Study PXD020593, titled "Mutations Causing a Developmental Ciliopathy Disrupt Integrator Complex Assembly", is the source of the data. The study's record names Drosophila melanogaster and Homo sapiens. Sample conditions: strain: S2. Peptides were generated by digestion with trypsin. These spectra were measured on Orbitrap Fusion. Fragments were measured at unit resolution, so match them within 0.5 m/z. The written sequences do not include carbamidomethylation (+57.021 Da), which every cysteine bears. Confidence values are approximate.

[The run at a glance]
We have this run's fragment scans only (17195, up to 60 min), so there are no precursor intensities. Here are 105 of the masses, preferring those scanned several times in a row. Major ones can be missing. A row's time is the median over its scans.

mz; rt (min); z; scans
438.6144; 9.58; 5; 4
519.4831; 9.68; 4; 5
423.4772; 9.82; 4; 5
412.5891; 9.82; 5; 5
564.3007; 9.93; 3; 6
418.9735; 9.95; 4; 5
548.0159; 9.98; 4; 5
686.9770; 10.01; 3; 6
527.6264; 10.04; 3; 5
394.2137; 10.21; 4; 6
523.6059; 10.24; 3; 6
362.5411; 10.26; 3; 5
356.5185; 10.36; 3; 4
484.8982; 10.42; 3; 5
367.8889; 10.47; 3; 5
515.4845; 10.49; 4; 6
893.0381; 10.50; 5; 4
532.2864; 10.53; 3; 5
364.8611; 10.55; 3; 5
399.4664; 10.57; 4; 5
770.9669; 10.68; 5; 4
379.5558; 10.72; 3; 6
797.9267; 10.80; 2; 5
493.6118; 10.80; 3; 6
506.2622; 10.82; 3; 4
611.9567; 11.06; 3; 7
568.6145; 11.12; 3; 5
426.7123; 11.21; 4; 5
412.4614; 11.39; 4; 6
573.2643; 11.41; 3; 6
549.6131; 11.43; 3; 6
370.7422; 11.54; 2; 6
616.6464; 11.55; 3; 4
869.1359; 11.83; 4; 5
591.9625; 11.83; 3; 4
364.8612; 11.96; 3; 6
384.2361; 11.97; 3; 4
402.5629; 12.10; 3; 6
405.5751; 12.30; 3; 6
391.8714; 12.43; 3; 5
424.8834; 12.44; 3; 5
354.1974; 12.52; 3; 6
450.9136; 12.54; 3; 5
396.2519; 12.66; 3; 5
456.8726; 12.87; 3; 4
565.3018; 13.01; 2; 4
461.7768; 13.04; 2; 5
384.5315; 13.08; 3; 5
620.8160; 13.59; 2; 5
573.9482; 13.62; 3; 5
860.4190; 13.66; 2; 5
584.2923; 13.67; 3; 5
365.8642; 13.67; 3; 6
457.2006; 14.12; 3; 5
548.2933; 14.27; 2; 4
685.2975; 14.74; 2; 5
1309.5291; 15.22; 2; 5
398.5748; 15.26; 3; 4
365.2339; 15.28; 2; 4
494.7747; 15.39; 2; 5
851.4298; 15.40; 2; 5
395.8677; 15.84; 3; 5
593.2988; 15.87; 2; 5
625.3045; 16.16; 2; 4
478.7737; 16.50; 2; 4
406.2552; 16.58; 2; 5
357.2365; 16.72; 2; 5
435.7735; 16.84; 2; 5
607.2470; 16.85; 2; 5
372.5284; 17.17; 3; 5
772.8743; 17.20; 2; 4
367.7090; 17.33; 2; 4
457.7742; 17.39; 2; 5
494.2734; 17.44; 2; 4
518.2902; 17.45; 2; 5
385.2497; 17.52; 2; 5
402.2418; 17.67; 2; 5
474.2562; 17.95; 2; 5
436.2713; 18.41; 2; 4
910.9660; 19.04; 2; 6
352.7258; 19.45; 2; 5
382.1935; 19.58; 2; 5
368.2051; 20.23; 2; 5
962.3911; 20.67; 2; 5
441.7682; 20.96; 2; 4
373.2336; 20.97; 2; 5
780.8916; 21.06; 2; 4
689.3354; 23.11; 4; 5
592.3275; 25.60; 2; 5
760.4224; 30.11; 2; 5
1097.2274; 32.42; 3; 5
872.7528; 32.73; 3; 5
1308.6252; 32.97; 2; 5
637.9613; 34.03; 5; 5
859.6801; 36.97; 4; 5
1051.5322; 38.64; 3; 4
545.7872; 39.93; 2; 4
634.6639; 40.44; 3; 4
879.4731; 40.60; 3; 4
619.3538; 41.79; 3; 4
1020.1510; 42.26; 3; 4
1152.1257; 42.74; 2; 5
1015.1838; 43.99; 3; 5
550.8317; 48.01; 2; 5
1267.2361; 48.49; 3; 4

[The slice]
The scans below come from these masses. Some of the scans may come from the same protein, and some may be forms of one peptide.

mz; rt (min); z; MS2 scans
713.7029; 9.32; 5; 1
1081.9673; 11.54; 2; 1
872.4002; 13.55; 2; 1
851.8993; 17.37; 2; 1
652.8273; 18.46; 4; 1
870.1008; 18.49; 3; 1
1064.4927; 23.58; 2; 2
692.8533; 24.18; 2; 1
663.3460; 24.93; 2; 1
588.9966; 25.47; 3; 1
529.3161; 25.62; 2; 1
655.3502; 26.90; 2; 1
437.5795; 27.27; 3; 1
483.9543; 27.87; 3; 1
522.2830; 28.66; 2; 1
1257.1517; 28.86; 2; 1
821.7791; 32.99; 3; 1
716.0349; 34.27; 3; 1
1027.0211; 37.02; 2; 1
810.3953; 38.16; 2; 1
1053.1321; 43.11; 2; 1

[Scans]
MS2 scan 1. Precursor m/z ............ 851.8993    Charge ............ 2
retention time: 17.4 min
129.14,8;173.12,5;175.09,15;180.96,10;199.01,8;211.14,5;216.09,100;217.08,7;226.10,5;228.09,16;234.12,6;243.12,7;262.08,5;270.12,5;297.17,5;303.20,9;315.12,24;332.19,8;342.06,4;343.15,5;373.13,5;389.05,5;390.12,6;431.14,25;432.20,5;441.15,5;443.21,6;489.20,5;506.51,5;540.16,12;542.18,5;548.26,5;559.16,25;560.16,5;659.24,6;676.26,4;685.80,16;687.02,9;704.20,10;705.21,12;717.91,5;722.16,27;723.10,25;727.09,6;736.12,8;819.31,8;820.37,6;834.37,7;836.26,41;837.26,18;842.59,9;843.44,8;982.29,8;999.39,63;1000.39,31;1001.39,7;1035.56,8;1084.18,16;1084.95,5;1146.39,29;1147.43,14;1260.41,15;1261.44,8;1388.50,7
Peak annotations: {"175.09": "y1 +R", "303.20": "y2 +Q", "431.14": "y3 +Q", "559.16": "y4 +Q", "722.16": "y5 +Y", "836.26": "y6 +N", "999.39": "y7 +Y", "1146.39": "y8 +F", "1260.41": "y9 +N", "1388.50": "y10 +Q", "216.09": "b2 +SQ", "315.12": "b3 +V", "443.21": "b4 +Q", "542.18": "y4-NH3", "705.21": "y5-NH3", "819.31": "y6-NH3", "982.29": "y7-NH3", "199.01": "b2-NH3", "297.17": "b3-H2O", "540.16": "b5-NH3", "676.26": "a6", "704.20": "b6 or y5-H2O", "842.59": "parent-H2O++", "432.20": "y3 isotope", "560.16": "y4 isotope", "837.26": "y6 isotope", "1000.39": "y7 isotope", "1147.43": "y8 isotope", "1261.44": "y9 isotope"}
Plausible peptides: {"SQVQNFYNYQQQR": "99%"}
From: CDK2-associated protein 1, isoform B (CDK2AP1, M9PEA2)

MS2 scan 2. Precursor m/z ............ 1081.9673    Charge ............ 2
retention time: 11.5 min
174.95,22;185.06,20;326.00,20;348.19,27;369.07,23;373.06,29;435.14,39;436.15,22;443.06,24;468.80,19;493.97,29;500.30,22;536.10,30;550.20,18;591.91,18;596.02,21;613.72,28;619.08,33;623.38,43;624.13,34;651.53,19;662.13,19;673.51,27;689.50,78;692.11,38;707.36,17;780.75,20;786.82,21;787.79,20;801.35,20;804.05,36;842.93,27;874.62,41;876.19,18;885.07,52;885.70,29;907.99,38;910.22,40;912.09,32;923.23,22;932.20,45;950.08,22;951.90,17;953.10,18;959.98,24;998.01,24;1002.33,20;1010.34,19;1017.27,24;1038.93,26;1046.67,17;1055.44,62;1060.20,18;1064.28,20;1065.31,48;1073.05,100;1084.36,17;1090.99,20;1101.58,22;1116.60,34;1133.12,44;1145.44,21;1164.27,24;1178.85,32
Peak annotations: {"348.19": "y4", "435.14": "y5 +S", "536.10": "y6 +T", "623.38": "y7 +S", "1002.33": "y10 +TDY", "673.51": "y14++", "874.62": "y19++", "959.98": "y22++ +GGG"}
Plausible peptides: {"GSVGGGGGSNSSNAATDYSTSSGGK isolated at M+1": "90%"}
From: CDK2-associated protein 1, isoform B (CDK2AP1, M9PEA2)

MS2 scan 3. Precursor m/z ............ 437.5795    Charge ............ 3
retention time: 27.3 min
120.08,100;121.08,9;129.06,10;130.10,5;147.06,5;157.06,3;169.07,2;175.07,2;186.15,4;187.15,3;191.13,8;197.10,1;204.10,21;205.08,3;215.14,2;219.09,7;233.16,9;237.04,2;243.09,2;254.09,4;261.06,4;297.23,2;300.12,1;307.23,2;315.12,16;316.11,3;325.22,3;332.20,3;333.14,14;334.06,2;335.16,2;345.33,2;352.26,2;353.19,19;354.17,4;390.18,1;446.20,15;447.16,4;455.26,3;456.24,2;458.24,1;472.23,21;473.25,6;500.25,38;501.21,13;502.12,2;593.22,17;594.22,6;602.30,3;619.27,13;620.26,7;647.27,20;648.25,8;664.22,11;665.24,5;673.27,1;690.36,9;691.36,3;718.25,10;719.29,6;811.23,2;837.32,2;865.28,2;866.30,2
Peak annotations: {"147.06": "y1 +K", "204.10": "y2 +G", "333.14": "y3 +E", "446.20": "y4 +L", "593.22": "y5 +F", "297.23": "y5++", "664.22": "y6 +A", "254.09": "b2 +RP", "353.19": "b3 +V", "500.25": "b4 +F", "647.27": "b5 +F", "718.25": "b6 +A", "186.15": "y2-H2O", "325.22": "a3", "472.23": "a4", "690.36": "a6", "129.06": "a1 or y1-H2O", "315.12": "y3-H2O or b5-H2O++", "120.08": "F immonium", "354.17": "b3 isotope", "447.16": "y4 isotope", "501.21": "b4 isotope", "594.22": "y5 isotope", "648.25": "b5 isotope", "665.24": "y6 isotope", "719.29": "b6 isotope"}
Plausible peptides: {"RPVFFAFLEGK": "99%"}
From: Relative of woc, isoform C (row, A0A0B4KER0)

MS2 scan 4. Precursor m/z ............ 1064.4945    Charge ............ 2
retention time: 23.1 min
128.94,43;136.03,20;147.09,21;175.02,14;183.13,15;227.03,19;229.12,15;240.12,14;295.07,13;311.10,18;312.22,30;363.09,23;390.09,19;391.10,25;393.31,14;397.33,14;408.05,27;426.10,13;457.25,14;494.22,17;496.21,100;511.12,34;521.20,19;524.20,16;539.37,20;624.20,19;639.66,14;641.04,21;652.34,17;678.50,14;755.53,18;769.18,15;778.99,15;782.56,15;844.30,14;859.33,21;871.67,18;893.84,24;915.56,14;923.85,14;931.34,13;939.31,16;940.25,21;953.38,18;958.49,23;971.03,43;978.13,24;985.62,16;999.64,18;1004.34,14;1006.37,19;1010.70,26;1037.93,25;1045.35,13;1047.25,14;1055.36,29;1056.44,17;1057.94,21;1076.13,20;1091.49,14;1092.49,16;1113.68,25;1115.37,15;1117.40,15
Peak annotations: {"175.02": "y1 +R", "312.22": "y2 +H", "496.21": "y4 +PS", "859.33": "y7 +SFE", "1117.40": "y9 +EE", "985.62": "y17++", "426.10": "b5", "539.37": "b6 +L", "652.34": "b7 +I", "521.20": "b6-H2O", "295.07": "b4-H2O or y2-NH3", "1055.36": "parent-H2O++"}
Plausible peptides: {"SAGPILIDDEEESFEPSHR": "99%"}
From: LD25519p (CG18259, A9UN96)

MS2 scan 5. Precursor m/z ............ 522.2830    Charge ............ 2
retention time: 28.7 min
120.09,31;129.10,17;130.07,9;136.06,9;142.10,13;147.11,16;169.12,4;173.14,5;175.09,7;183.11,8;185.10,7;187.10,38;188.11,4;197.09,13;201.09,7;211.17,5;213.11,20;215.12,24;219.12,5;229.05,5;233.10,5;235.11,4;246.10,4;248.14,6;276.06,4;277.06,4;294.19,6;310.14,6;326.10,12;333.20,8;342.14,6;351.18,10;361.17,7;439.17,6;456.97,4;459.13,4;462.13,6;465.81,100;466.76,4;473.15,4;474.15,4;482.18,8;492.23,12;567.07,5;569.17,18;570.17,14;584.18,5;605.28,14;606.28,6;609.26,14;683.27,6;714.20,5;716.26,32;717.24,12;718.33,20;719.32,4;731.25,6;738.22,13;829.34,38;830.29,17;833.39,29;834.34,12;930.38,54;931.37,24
Peak annotations: {"147.11": "y1 +K", "294.19": "y2 +F", "351.18": "y3 +G", "482.18": "y4 +M", "569.17": "y5 +S", "716.26": "y6 +F", "829.34": "y7 +L", "930.38": "y8 +T", "465.81": "y8++", "215.12": "b2 +IT", "129.10": "y1-H2O", "277.06": "y2-NH3", "333.20": "y3-H2O", "197.09": "b2-H2O", "310.14": "b3-H2O", "187.10": "a2", "120.09": "F immonium", "717.24": "y6 isotope", "830.29": "y7 isotope", "931.37": "y8 isotope"}
Plausible peptides: {"ITLFSMGFK": "99%"}
From: Relative of woc, isoform C (row, A0A0B4KER0)

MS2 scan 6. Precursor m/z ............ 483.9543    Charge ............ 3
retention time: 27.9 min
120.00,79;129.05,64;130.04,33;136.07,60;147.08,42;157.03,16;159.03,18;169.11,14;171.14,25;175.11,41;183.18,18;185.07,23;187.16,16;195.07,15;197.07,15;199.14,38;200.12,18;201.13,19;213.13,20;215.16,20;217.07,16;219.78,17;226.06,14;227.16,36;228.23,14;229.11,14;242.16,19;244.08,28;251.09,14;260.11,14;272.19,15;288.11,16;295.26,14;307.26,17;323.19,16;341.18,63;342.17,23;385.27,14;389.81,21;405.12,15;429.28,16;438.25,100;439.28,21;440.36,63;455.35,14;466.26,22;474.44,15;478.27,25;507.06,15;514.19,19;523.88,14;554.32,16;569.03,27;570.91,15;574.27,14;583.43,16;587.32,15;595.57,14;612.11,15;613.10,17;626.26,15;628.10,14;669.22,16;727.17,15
Peak annotations: {"147.08": "y1 +K", "244.08": "y2 +P", "341.18": "y3 +P", "438.25": "y4 +P", "227.16": "b2 +LL", "507.06": "b9++", "129.05": "y1-H2O", "199.14": "a2", "439.28": "y4 isotope"}
Plausible peptides: {"LLLNNSMLIPPPK": "99%"}
From: Relative of woc, isoform C (row, A0A0B4KER0)

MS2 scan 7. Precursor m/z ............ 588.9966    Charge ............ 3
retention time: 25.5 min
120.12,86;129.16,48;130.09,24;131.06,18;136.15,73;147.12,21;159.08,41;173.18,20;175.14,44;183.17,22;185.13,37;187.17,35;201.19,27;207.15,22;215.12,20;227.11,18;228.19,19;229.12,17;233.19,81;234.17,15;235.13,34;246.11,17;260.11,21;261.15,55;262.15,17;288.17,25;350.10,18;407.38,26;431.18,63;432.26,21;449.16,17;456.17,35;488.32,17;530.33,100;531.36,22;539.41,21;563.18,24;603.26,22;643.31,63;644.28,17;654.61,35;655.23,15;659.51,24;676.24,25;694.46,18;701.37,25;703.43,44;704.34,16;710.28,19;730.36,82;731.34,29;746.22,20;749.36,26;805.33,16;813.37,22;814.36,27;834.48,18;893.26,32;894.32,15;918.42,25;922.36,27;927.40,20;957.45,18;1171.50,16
Peak annotations: {"175.14": "y1 +R", "431.18": "y3 +QQ", "530.33": "y4 +V", "643.31": "y5 +L", "730.36": "y6 +S", "957.45": "y8 +NL", "1171.50": "y10 +DV", "654.61": "y11++ +H", "703.43": "y12++ +P", "261.15": "b2 +LF", "922.36": "b8", "694.46": "y12-H2O++", "233.19": "a2", "120.12": "F immonium", "432.26": "y3 isotope", "531.36": "y4 isotope", "644.28": "y5 isotope", "731.34": "y6 isotope"}
Plausible peptides: {"LFVPHDVNLSLVQQR": "99%"}
From: Anaphase-promoting complex subunit 4 (APC4, Q95R47)

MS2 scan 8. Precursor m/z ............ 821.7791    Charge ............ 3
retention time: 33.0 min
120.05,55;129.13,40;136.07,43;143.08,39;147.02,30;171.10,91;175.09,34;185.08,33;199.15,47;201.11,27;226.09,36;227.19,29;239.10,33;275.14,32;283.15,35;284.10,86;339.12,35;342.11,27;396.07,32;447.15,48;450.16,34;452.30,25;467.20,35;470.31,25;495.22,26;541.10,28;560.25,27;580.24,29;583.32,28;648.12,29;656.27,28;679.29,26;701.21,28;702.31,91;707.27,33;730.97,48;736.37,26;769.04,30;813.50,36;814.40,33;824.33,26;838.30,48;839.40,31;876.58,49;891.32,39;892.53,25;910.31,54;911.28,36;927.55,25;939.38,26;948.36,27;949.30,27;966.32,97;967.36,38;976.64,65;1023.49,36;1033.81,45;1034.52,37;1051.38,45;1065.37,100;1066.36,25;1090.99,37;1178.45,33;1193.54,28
Peak annotations: {"147.02": "y1 +K", "275.14": "y2 +K", "910.31": "y7", "1023.49": "y8 +I", "1193.54": "y10 +GL", "876.58": "y16++", "976.64": "y18++ +AE", "1033.81": "y19++ +D", "1090.99": "y20++ +L", "171.10": "b2 +VA", "284.10": "b3 +L", "583.32": "b6 +LDA", "129.13": "y1-H2O", "939.38": "b10-H2O", "143.08": "a2", "136.07": "Y immonium", "911.28": "y7 isotope"}
Plausible peptides: {"VALLDAESGTIISGLIYEDDIKK": "99%"}
From: Anaphase-promoting complex subunit 4 (APC4, Q95R47)

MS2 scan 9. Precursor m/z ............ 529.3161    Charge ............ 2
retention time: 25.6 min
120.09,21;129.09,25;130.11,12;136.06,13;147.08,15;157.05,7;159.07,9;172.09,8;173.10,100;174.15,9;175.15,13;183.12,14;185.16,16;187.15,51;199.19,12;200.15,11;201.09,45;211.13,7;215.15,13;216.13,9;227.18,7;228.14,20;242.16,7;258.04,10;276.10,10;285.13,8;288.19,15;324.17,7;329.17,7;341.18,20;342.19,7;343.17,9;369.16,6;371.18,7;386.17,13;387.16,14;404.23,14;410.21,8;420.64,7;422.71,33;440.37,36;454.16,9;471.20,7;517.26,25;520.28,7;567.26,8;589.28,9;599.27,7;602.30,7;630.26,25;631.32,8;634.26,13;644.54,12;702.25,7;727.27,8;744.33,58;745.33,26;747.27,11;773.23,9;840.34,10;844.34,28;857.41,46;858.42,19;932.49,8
Peak annotations: {"147.08": "y1 +K", "276.10": "y2 +E", "404.23": "y3 +Q", "517.26": "y4 +L", "630.26": "y5 +L", "744.33": "y6 +N", "857.41": "y7 +I", "201.09": "b2 +SL", "129.09": "y1-H2O", "258.04": "y2-H2O", "386.17": "y3-H2O", "387.16": "y3-NH3", "727.27": "y6-NH3", "183.12": "b2-H2O", "410.21": "b4-H2O", "173.10": "a2", "520.28": "parent-H2O++", "631.32": "y5 isotope", "745.33": "y6 isotope", "858.42": "y7 isotope"}
Plausible peptides: {"SLINLLQEK": "95%"}
From: Retrovirus-related Gag polyprotein from copia-like transposable element 17.6 (gag, P04282)

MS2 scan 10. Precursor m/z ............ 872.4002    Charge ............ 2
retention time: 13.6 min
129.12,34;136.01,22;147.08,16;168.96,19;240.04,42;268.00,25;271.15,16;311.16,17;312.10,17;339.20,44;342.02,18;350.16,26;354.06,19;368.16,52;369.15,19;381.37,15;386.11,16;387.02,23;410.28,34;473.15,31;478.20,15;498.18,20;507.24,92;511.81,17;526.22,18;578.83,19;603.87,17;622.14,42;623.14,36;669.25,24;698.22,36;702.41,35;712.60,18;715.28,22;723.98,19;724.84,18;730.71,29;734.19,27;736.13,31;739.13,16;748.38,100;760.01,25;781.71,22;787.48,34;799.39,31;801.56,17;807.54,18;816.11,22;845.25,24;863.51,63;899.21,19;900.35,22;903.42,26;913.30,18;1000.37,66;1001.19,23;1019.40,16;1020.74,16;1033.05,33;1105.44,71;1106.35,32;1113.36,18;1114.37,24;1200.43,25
Peak annotations: {"507.24": "y5", "622.14": "y6 +N(+0.98)", "736.13": "y7 +N", "899.21": "y8 +Y", "1000.37": "y9 +T", "1113.36": "y10 +L", "1200.43": "y11 +S", "748.38": "y14++ +HSA", "386.11": "b3 +FTH", "473.15": "b4 +S", "845.25": "b8", "368.16": "b3-H2O", "526.22": "b5-H2O", "1105.44": "b10-NH3", "863.51": "parent-H2O++", "136.01": "Y immonium", "1001.19": "y9 isotope", "1106.35": "b10-NH3 isotope"}
Plausible peptides: {"FTHSASLTYNN(+0.98)GSTSR": "98%"}
From: 205 kDa microtubule-associated protein (Map205, P23226)

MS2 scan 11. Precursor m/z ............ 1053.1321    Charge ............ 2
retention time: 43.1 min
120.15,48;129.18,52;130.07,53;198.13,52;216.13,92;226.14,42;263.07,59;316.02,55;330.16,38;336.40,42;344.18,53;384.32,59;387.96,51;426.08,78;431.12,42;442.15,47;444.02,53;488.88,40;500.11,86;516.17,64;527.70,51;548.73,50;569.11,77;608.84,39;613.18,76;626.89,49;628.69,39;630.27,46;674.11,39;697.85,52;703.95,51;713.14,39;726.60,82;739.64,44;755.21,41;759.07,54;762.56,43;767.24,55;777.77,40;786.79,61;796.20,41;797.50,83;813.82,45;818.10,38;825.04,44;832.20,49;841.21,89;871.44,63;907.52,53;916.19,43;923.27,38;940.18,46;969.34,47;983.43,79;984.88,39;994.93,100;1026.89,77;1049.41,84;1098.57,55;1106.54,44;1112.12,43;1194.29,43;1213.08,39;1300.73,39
Peak annotations: {"516.17": "y5", "613.18": "y6 +P", "442.15": "b4"}
Plausible peptides: {"LSQLQVEAARLGILPVGRGK": "55%"}
From: RNA-binding protein 27 (RBM27, Q9P2N5, Homo sapiens), if the peptide is right

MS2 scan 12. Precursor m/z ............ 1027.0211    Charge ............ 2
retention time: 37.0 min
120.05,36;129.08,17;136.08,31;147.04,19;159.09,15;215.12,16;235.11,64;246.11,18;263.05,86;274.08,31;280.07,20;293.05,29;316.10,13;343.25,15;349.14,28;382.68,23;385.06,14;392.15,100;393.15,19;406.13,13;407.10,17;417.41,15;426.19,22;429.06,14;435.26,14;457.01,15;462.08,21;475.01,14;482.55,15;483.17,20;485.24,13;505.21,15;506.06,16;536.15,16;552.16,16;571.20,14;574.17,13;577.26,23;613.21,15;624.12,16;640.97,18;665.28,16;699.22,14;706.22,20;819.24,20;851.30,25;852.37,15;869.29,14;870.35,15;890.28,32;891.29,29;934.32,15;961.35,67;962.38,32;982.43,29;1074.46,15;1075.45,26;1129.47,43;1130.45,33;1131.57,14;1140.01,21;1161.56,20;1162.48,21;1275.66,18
Peak annotations: {"147.04": "y1 +K", "349.14": "y3 +AM", "462.08": "y4 +I", "577.26": "y5 +D", "706.22": "y6 +E", "819.24": "y7 +L", "890.28": "y8 +A", "961.35": "y9 +A", "1161.56": "y11 +SL", "1275.66": "y12 +N", "263.05": "b2 +VY", "392.15": "b3 +E", "505.21": "b4 +I", "665.28": "b5 +C", "129.08": "y1-H2O", "1075.45": "b9-NH3", "235.11": "a2", "1074.46": "y10 or b9-H2O", "136.08": "Y immonium", "393.15": "b3 isotope", "962.38": "y9 isotope"}
Plausible peptides: {"VYEICLNSLAALEDIAMK": "99%"}
From: GM15464p (CG30122-RB, C7LAA5)

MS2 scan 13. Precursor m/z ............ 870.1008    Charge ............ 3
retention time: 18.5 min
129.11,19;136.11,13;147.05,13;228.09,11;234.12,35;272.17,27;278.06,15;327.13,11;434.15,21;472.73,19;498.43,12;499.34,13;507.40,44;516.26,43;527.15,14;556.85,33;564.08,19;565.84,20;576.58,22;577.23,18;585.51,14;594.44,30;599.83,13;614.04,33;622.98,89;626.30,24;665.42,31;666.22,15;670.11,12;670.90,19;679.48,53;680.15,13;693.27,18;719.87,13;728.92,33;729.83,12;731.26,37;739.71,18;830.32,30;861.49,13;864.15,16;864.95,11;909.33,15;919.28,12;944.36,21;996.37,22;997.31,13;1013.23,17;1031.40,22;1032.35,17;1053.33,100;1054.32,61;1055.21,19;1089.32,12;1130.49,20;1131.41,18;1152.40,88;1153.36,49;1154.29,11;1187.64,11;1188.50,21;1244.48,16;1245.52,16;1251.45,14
Peak annotations: {"147.05": "y1 +K", "234.12": "y2 +S", "564.08": "y5 +SKD", "693.27": "y6 +E", "909.33": "y8 +TD", "996.37": "y9 +S", "1053.33": "y10 +G", "1152.40": "y11 +V", "1251.45": "y12 +V", "626.30": "y12++", "739.71": "y15++ +GGL", "278.06": "b2 +NY", "434.15": "b3 +R", "731.26": "b6 +PAE", "830.32": "b7 +V", "944.36": "b8 +N", "472.73": "b8++", "1031.40": "b9 +S", "516.26": "b9++", "565.84": "b10++ +V", "1187.64": "b11 +G", "594.44": "b11++", "1244.48": "b12 +G", "622.98": "b12++", "679.48": "b13++ +L", "728.92": "b14++ +V", "1188.50": "b23++", "129.11": "y1-H2O", "719.87": "b14-H2O++ or y22-H2O+++", "1130.49": "b10 or b22++", "864.15": "parent-H2O+++", "136.11": "Y immonium", "997.31": "y9 isotope", "1032.35": "b9 isotope", "1054.32": "y10 isotope", "1153.36": "y11 isotope"}
Plausible peptides: {"NYRPAEVNSVGGLVVGSTDESKDSK": "99%"}
From: Relative of woc, isoform C (row, A0A0B4KER0)

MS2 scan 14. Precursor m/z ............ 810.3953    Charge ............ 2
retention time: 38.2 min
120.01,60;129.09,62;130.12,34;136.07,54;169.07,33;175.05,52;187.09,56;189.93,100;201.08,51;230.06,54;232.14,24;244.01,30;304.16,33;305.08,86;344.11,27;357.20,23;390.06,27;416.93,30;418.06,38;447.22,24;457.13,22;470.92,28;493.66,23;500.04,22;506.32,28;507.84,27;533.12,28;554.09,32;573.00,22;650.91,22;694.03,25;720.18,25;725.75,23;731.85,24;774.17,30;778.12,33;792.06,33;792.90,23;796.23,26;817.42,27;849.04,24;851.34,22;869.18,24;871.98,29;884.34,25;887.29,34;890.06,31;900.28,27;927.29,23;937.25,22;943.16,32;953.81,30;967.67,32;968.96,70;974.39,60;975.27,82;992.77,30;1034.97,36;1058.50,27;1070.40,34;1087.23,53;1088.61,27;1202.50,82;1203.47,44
Peak annotations: {"175.05": "y1 +R", "304.16": "y2 +E", "774.17": "y6", "887.29": "y7 +L", "974.39": "y8 +S", "1202.50": "y10 +DL", "189.93": "b1 +(+42.01)-M(+15.99)", "305.08": "b2 +D", "418.06": "b3 +I", "533.12": "b4 +D", "390.06": "a3"}
Plausible peptides: {"(+42.01)-M(+15.99)DIDLSLDEIIER": "99%"}
From: LD25519p (CG18259, A9UN96)

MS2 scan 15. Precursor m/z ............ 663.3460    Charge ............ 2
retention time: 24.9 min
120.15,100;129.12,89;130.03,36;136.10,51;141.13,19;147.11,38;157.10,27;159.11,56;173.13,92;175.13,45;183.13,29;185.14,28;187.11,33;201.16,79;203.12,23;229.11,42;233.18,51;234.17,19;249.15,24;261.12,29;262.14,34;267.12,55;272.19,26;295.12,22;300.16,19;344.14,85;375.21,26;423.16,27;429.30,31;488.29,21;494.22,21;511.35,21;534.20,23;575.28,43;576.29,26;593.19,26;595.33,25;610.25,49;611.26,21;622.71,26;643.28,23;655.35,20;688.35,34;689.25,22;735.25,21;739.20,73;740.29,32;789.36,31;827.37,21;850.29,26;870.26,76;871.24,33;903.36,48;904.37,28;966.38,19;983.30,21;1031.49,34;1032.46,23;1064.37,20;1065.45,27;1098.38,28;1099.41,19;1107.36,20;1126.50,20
Peak annotations: {"175.13": "y1 +R", "262.14": "y2 +S", "375.21": "y3 +L", "488.29": "y4 +L", "575.28": "y5 +S", "688.35": "y6 +L", "789.36": "y7 +T", "903.36": "y8 +N", "1031.49": "y9 +Q", "295.12": "b2 +M(+15.99)F", "423.16": "b3 +Q", "1064.37": "b9", "157.10": "y1-H2O", "267.12": "a2", "120.15": "F immonium", "904.37": "y8 isotope", "1032.46": "y9 isotope"}
Plausible peptides: {"M(+15.99)FQNTLSLLSR": "99%"}
From: Relative of woc, isoform C (row, A0A0B4KER0)

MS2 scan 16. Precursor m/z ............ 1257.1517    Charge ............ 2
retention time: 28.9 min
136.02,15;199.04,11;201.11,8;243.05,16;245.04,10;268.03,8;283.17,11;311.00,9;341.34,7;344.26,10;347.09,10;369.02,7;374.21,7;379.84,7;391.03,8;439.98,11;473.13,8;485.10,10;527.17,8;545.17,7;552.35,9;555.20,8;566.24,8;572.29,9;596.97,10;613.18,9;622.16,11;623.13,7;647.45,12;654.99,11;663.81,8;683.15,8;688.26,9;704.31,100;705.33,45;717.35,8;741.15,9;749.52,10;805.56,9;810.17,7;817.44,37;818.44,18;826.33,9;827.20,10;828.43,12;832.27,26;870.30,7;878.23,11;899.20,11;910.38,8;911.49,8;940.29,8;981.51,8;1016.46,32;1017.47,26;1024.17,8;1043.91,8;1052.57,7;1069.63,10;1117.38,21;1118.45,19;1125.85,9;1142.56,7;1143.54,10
Peak annotations: {"347.09": "y3 +AEK", "622.16": "y6 +SST", "832.27": "y8 +PL", "1016.46": "y10 +PS", "1117.38": "y11 +T", "243.05": "b2 +LE", "485.10": "b4 +LE", "572.29": "b5 +S", "828.43": "b7 +QQ", "899.20": "b8 +A", "1069.63": "b10 +GI", "683.15": "b6-NH3", "810.17": "b7-H2O", "1052.57": "b10-NH3", "1017.47": "y10 isotope", "1118.45": "y11 isotope"}
Plausible peptides: {"LELESQQAGIVDITPSPLSSTAEK": "90%"}
From: 205 kDa microtubule-associated protein (Map205, P23226)

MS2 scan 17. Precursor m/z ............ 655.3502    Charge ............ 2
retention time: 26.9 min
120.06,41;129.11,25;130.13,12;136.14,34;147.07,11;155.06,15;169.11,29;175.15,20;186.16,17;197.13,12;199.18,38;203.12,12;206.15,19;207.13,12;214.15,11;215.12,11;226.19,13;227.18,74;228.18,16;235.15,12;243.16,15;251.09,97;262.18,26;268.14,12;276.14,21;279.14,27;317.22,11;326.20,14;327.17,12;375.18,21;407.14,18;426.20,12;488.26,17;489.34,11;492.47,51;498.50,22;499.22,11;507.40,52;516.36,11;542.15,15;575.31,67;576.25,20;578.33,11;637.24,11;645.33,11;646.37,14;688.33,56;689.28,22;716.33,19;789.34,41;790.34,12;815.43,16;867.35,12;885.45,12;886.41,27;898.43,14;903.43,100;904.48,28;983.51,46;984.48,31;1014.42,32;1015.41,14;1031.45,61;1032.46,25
Compared with scan 15, the neutral mass is about 15.99 Da lighter. Shared peaks include that scan's y2, y3, y4, y5, y6, y7, y8 and y9. Moved by the same mass: scan 15's b2 to 279.14, b3 to 407.14.
Peak annotations: {"175.15": "y1 +R", "262.18": "y2 +S", "375.18": "y3 +L", "488.26": "y4 +L", "575.31": "y5 +S", "688.33": "y6 +L", "789.34": "y7 +T", "903.43": "y8 +N", "1031.45": "y9 +Q", "516.36": "y9++", "279.14": "b2 +MF", "407.14": "b3 +Q", "885.45": "y8-H2O", "886.41": "y8-NH3", "251.09": "a2", "646.37": "parent-H2O++", "120.06": "F immonium", "576.25": "y5 isotope", "689.28": "y6 isotope", "790.34": "y7 isotope", "904.48": "y8 isotope", "1032.46": "y9 isotope"}
Plausible peptides: {"MFQNTLSLLSR": "99%"}
From: Relative of woc, isoform C (row, A0A0B4KER0)

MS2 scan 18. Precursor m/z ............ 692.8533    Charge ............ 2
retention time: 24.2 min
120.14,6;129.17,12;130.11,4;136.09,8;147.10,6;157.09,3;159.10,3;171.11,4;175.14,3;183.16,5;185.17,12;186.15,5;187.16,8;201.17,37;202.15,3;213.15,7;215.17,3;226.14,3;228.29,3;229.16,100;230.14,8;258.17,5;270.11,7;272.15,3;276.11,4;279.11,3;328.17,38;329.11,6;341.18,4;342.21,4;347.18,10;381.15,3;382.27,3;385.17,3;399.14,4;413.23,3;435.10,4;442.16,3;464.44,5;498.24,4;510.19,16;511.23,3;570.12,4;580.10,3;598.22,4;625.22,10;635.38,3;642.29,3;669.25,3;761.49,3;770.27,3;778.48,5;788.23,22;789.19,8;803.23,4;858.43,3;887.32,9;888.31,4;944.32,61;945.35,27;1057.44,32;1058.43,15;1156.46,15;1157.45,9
Peak annotations: {"147.10": "y1 +K", "276.11": "y2 +E", "347.18": "y3 +A", "510.19": "y4 +Y", "625.22": "y5 +D", "788.23": "y6 +Y", "887.32": "y7 +V", "944.32": "y8 +G", "1057.44": "y9 +L", "1156.46": "y10 +V", "229.16": "b2 +VE", "328.17": "b3 +V", "498.24": "b5 +LG", "129.17": "y1-H2O", "258.17": "y2-H2O", "770.27": "y6-H2O", "201.17": "a2", "413.23": "a4", "136.09": "Y immonium", "511.23": "y4 isotope", "789.19": "y6 isotope", "888.31": "y7 isotope", "945.35": "y8 isotope", "1058.43": "y9 isotope", "1157.45": "y10 isotope"}
Plausible peptides: {"VEVLGVYDYAEK": "99%"}
From: Relative of woc, isoform C (row, A0A0B4KER0)

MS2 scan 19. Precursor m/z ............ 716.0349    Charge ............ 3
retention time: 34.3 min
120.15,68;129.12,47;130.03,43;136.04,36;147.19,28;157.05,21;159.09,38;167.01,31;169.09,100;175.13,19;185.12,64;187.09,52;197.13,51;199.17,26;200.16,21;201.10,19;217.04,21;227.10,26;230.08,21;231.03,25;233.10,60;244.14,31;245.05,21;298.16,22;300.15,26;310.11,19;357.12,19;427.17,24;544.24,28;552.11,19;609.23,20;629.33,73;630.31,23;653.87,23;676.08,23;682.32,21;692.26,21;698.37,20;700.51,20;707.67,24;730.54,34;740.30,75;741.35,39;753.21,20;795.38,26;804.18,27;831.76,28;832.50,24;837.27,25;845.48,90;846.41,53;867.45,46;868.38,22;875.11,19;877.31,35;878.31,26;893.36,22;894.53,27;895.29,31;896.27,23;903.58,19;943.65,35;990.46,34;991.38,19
Peak annotations: {"147.19": "y1 +K", "310.11": "y2 +Y", "544.24": "y4 +SF", "740.30": "y6 +PV", "877.31": "y7 +H", "990.46": "y8 +L", "552.11": "y9++ +L", "609.23": "y10++ +N", "730.54": "y12++ +LE", "795.38": "y13++ +E", "895.29": "y15++ +VT", "943.65": "y16++ +P", "629.33": "y16+++", "129.12": "y1-H2O", "233.10": "a2", "845.48": "y14++ or b15++", "120.15": "F immonium", "136.04": "Y immonium", "741.35": "y6 isotope", "991.38": "y8 isotope"}
Plausible peptides: {"EMPVTELENLLHPVSFYK": "99%"}
From: DNA-(apurinic or apyrimidinic site) lyase (CG9272, Q6NNV1)

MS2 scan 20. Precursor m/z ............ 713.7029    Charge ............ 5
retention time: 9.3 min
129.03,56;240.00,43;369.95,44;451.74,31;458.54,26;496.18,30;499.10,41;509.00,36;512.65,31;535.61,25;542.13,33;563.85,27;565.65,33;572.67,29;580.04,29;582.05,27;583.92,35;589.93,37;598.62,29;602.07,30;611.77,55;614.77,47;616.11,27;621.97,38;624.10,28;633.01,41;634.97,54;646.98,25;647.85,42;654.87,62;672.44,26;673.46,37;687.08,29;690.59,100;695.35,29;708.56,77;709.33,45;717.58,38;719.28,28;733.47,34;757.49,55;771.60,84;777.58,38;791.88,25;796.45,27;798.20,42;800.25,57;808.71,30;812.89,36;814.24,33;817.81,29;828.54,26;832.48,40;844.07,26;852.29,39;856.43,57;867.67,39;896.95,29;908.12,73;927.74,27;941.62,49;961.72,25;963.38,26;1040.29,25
Peak annotations: none
Plausible peptides: no peptide assigned

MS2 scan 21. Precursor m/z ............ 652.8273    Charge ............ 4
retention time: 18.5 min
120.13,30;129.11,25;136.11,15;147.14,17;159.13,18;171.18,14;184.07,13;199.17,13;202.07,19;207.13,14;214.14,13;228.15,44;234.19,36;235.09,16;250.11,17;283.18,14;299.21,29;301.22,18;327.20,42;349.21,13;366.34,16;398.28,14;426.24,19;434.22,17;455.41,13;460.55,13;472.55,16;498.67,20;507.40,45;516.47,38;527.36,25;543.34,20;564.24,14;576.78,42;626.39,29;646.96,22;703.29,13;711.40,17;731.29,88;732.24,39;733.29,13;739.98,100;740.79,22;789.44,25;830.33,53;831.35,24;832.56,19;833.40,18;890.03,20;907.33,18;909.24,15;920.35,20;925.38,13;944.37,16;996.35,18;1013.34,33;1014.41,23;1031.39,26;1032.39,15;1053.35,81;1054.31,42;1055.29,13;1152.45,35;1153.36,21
The same neutral mass as scan 13, in a different charge state and at about the same time. Recurring here: scan 13's y2, y5, y8, y9, y10, y11, y12++ and y15++.
Peak annotations: {"147.14": "y1 +K", "234.19": "y2 +S", "349.21": "y3 +D", "564.24": "y5 +SK", "909.24": "y8 +TDE", "996.35": "y9 +S", "498.67": "y9++", "1053.35": "y10 +G", "527.36": "y10++", "1152.45": "y11 +V", "576.78": "y11++", "626.39": "y12++ +V", "711.40": "y14++ +GL", "739.98": "y15++ +G", "789.44": "y16++ +V", "890.03": "y18++ +NS", "434.22": "b3 +NYR", "731.29": "b6 +PAE", "366.34": "b6++", "830.33": "b7 +V", "944.37": "b8 +N", "1031.39": "b9 +S", "516.47": "b9++", "250.11": "a2", "703.29": "a6", "136.11": "Y immonium", "732.24": "b6 isotope", "831.35": "b7 isotope", "1032.39": "b9 isotope", "1054.31": "y10 isotope", "1153.36": "y11 isotope"}
Plausible peptides: {"NYRPAEVNSVGGLVVGSTDESKDSK": "99%"}
From: Relative of woc, isoform C (row, A0A0B4KER0)

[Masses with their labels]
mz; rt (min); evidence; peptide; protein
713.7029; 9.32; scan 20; unassigned; -
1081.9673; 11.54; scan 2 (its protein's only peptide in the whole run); GSVGGGGGSNSSNAATDYSTSSGGK isolated at M+1; CDK2AP1 (rests on one peptide)
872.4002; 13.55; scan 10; FTHSASLTYNN(+0.98)GSTSR; Map205
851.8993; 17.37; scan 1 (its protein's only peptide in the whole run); SQVQNFYNYQQQR; CDK2AP1 (rests on one peptide)
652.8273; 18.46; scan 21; NYRPAEVNSVGGLVVGSTDESKDSK; row
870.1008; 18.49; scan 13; NYRPAEVNSVGGLVVGSTDESKDSK; row
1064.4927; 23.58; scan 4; SAGPILIDDEEESFEPSHR; LD25519p (A9UN96)
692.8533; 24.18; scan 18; VEVLGVYDYAEK; row
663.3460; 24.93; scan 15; M(+15.99)FQNTLSLLSR; row
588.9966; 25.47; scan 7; LFVPHDVNLSLVQQR; APC4
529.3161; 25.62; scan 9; SLINLLQEK; gag
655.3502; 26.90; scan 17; MFQNTLSLLSR; row
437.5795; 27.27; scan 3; RPVFFAFLEGK; row
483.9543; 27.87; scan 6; LLLNNSMLIPPPK; row
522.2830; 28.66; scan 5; ITLFSMGFK; row
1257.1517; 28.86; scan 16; LELESQQAGIVDITPSPLSSTAEK; Map205
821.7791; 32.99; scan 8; VALLDAESGTIISGLIYEDDIKK; APC4
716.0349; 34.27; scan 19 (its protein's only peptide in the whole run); EMPVTELENLLHPVSFYK; DNA-(apurinic or apyrimidinic site) lyase (Q6NNV1) (rests on one peptide)
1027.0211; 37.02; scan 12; VYEICLNSLAALEDIAMK; GM15464p (C7LAA5)
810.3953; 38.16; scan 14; (+42.01)-M(+15.99)DIDLSLDEIIER; LD25519p (A9UN96)
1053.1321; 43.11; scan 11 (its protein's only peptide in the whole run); LSQLQVEAARLGILPVGRGK (uncertain); RBM27, if the peptide is right (rests on one peptide)

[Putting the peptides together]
- Scans 1 and 2: 2 peptides of CDK2-associated protein 1, isoform B (CDK2AP1, M9PEA2). These scans cover residues 24-36 and 55-79 of its 295 residues.
- Scans 3, 5, 6, 13, 15, 17, 18 and 21: 6 peptides of Relative of woc, isoform C (row, A0A0B4KER0). These scans cover residues 191-215, 416-427, 474-482, 512-522, 944-956 and 972-982 of its 1301 residues.
- Scans 4 and 14: 2 peptides of LD25519p (CG18259, A9UN96). These scans cover residues 1-13 and 105-123 of its 474 residues.
- Scans 7 and 8: 2 peptides of Anaphase-promoting complex subunit 4 (APC4, Q95R47). These scans cover residues 83-105 and 510-524 of its 775 residues.
- Scans 10 and 16: 2 peptides of 205 kDa microtubule-associated protein (Map205, P23226). These scans cover residues 501-524 and 1051-1066 of its 1185 residues.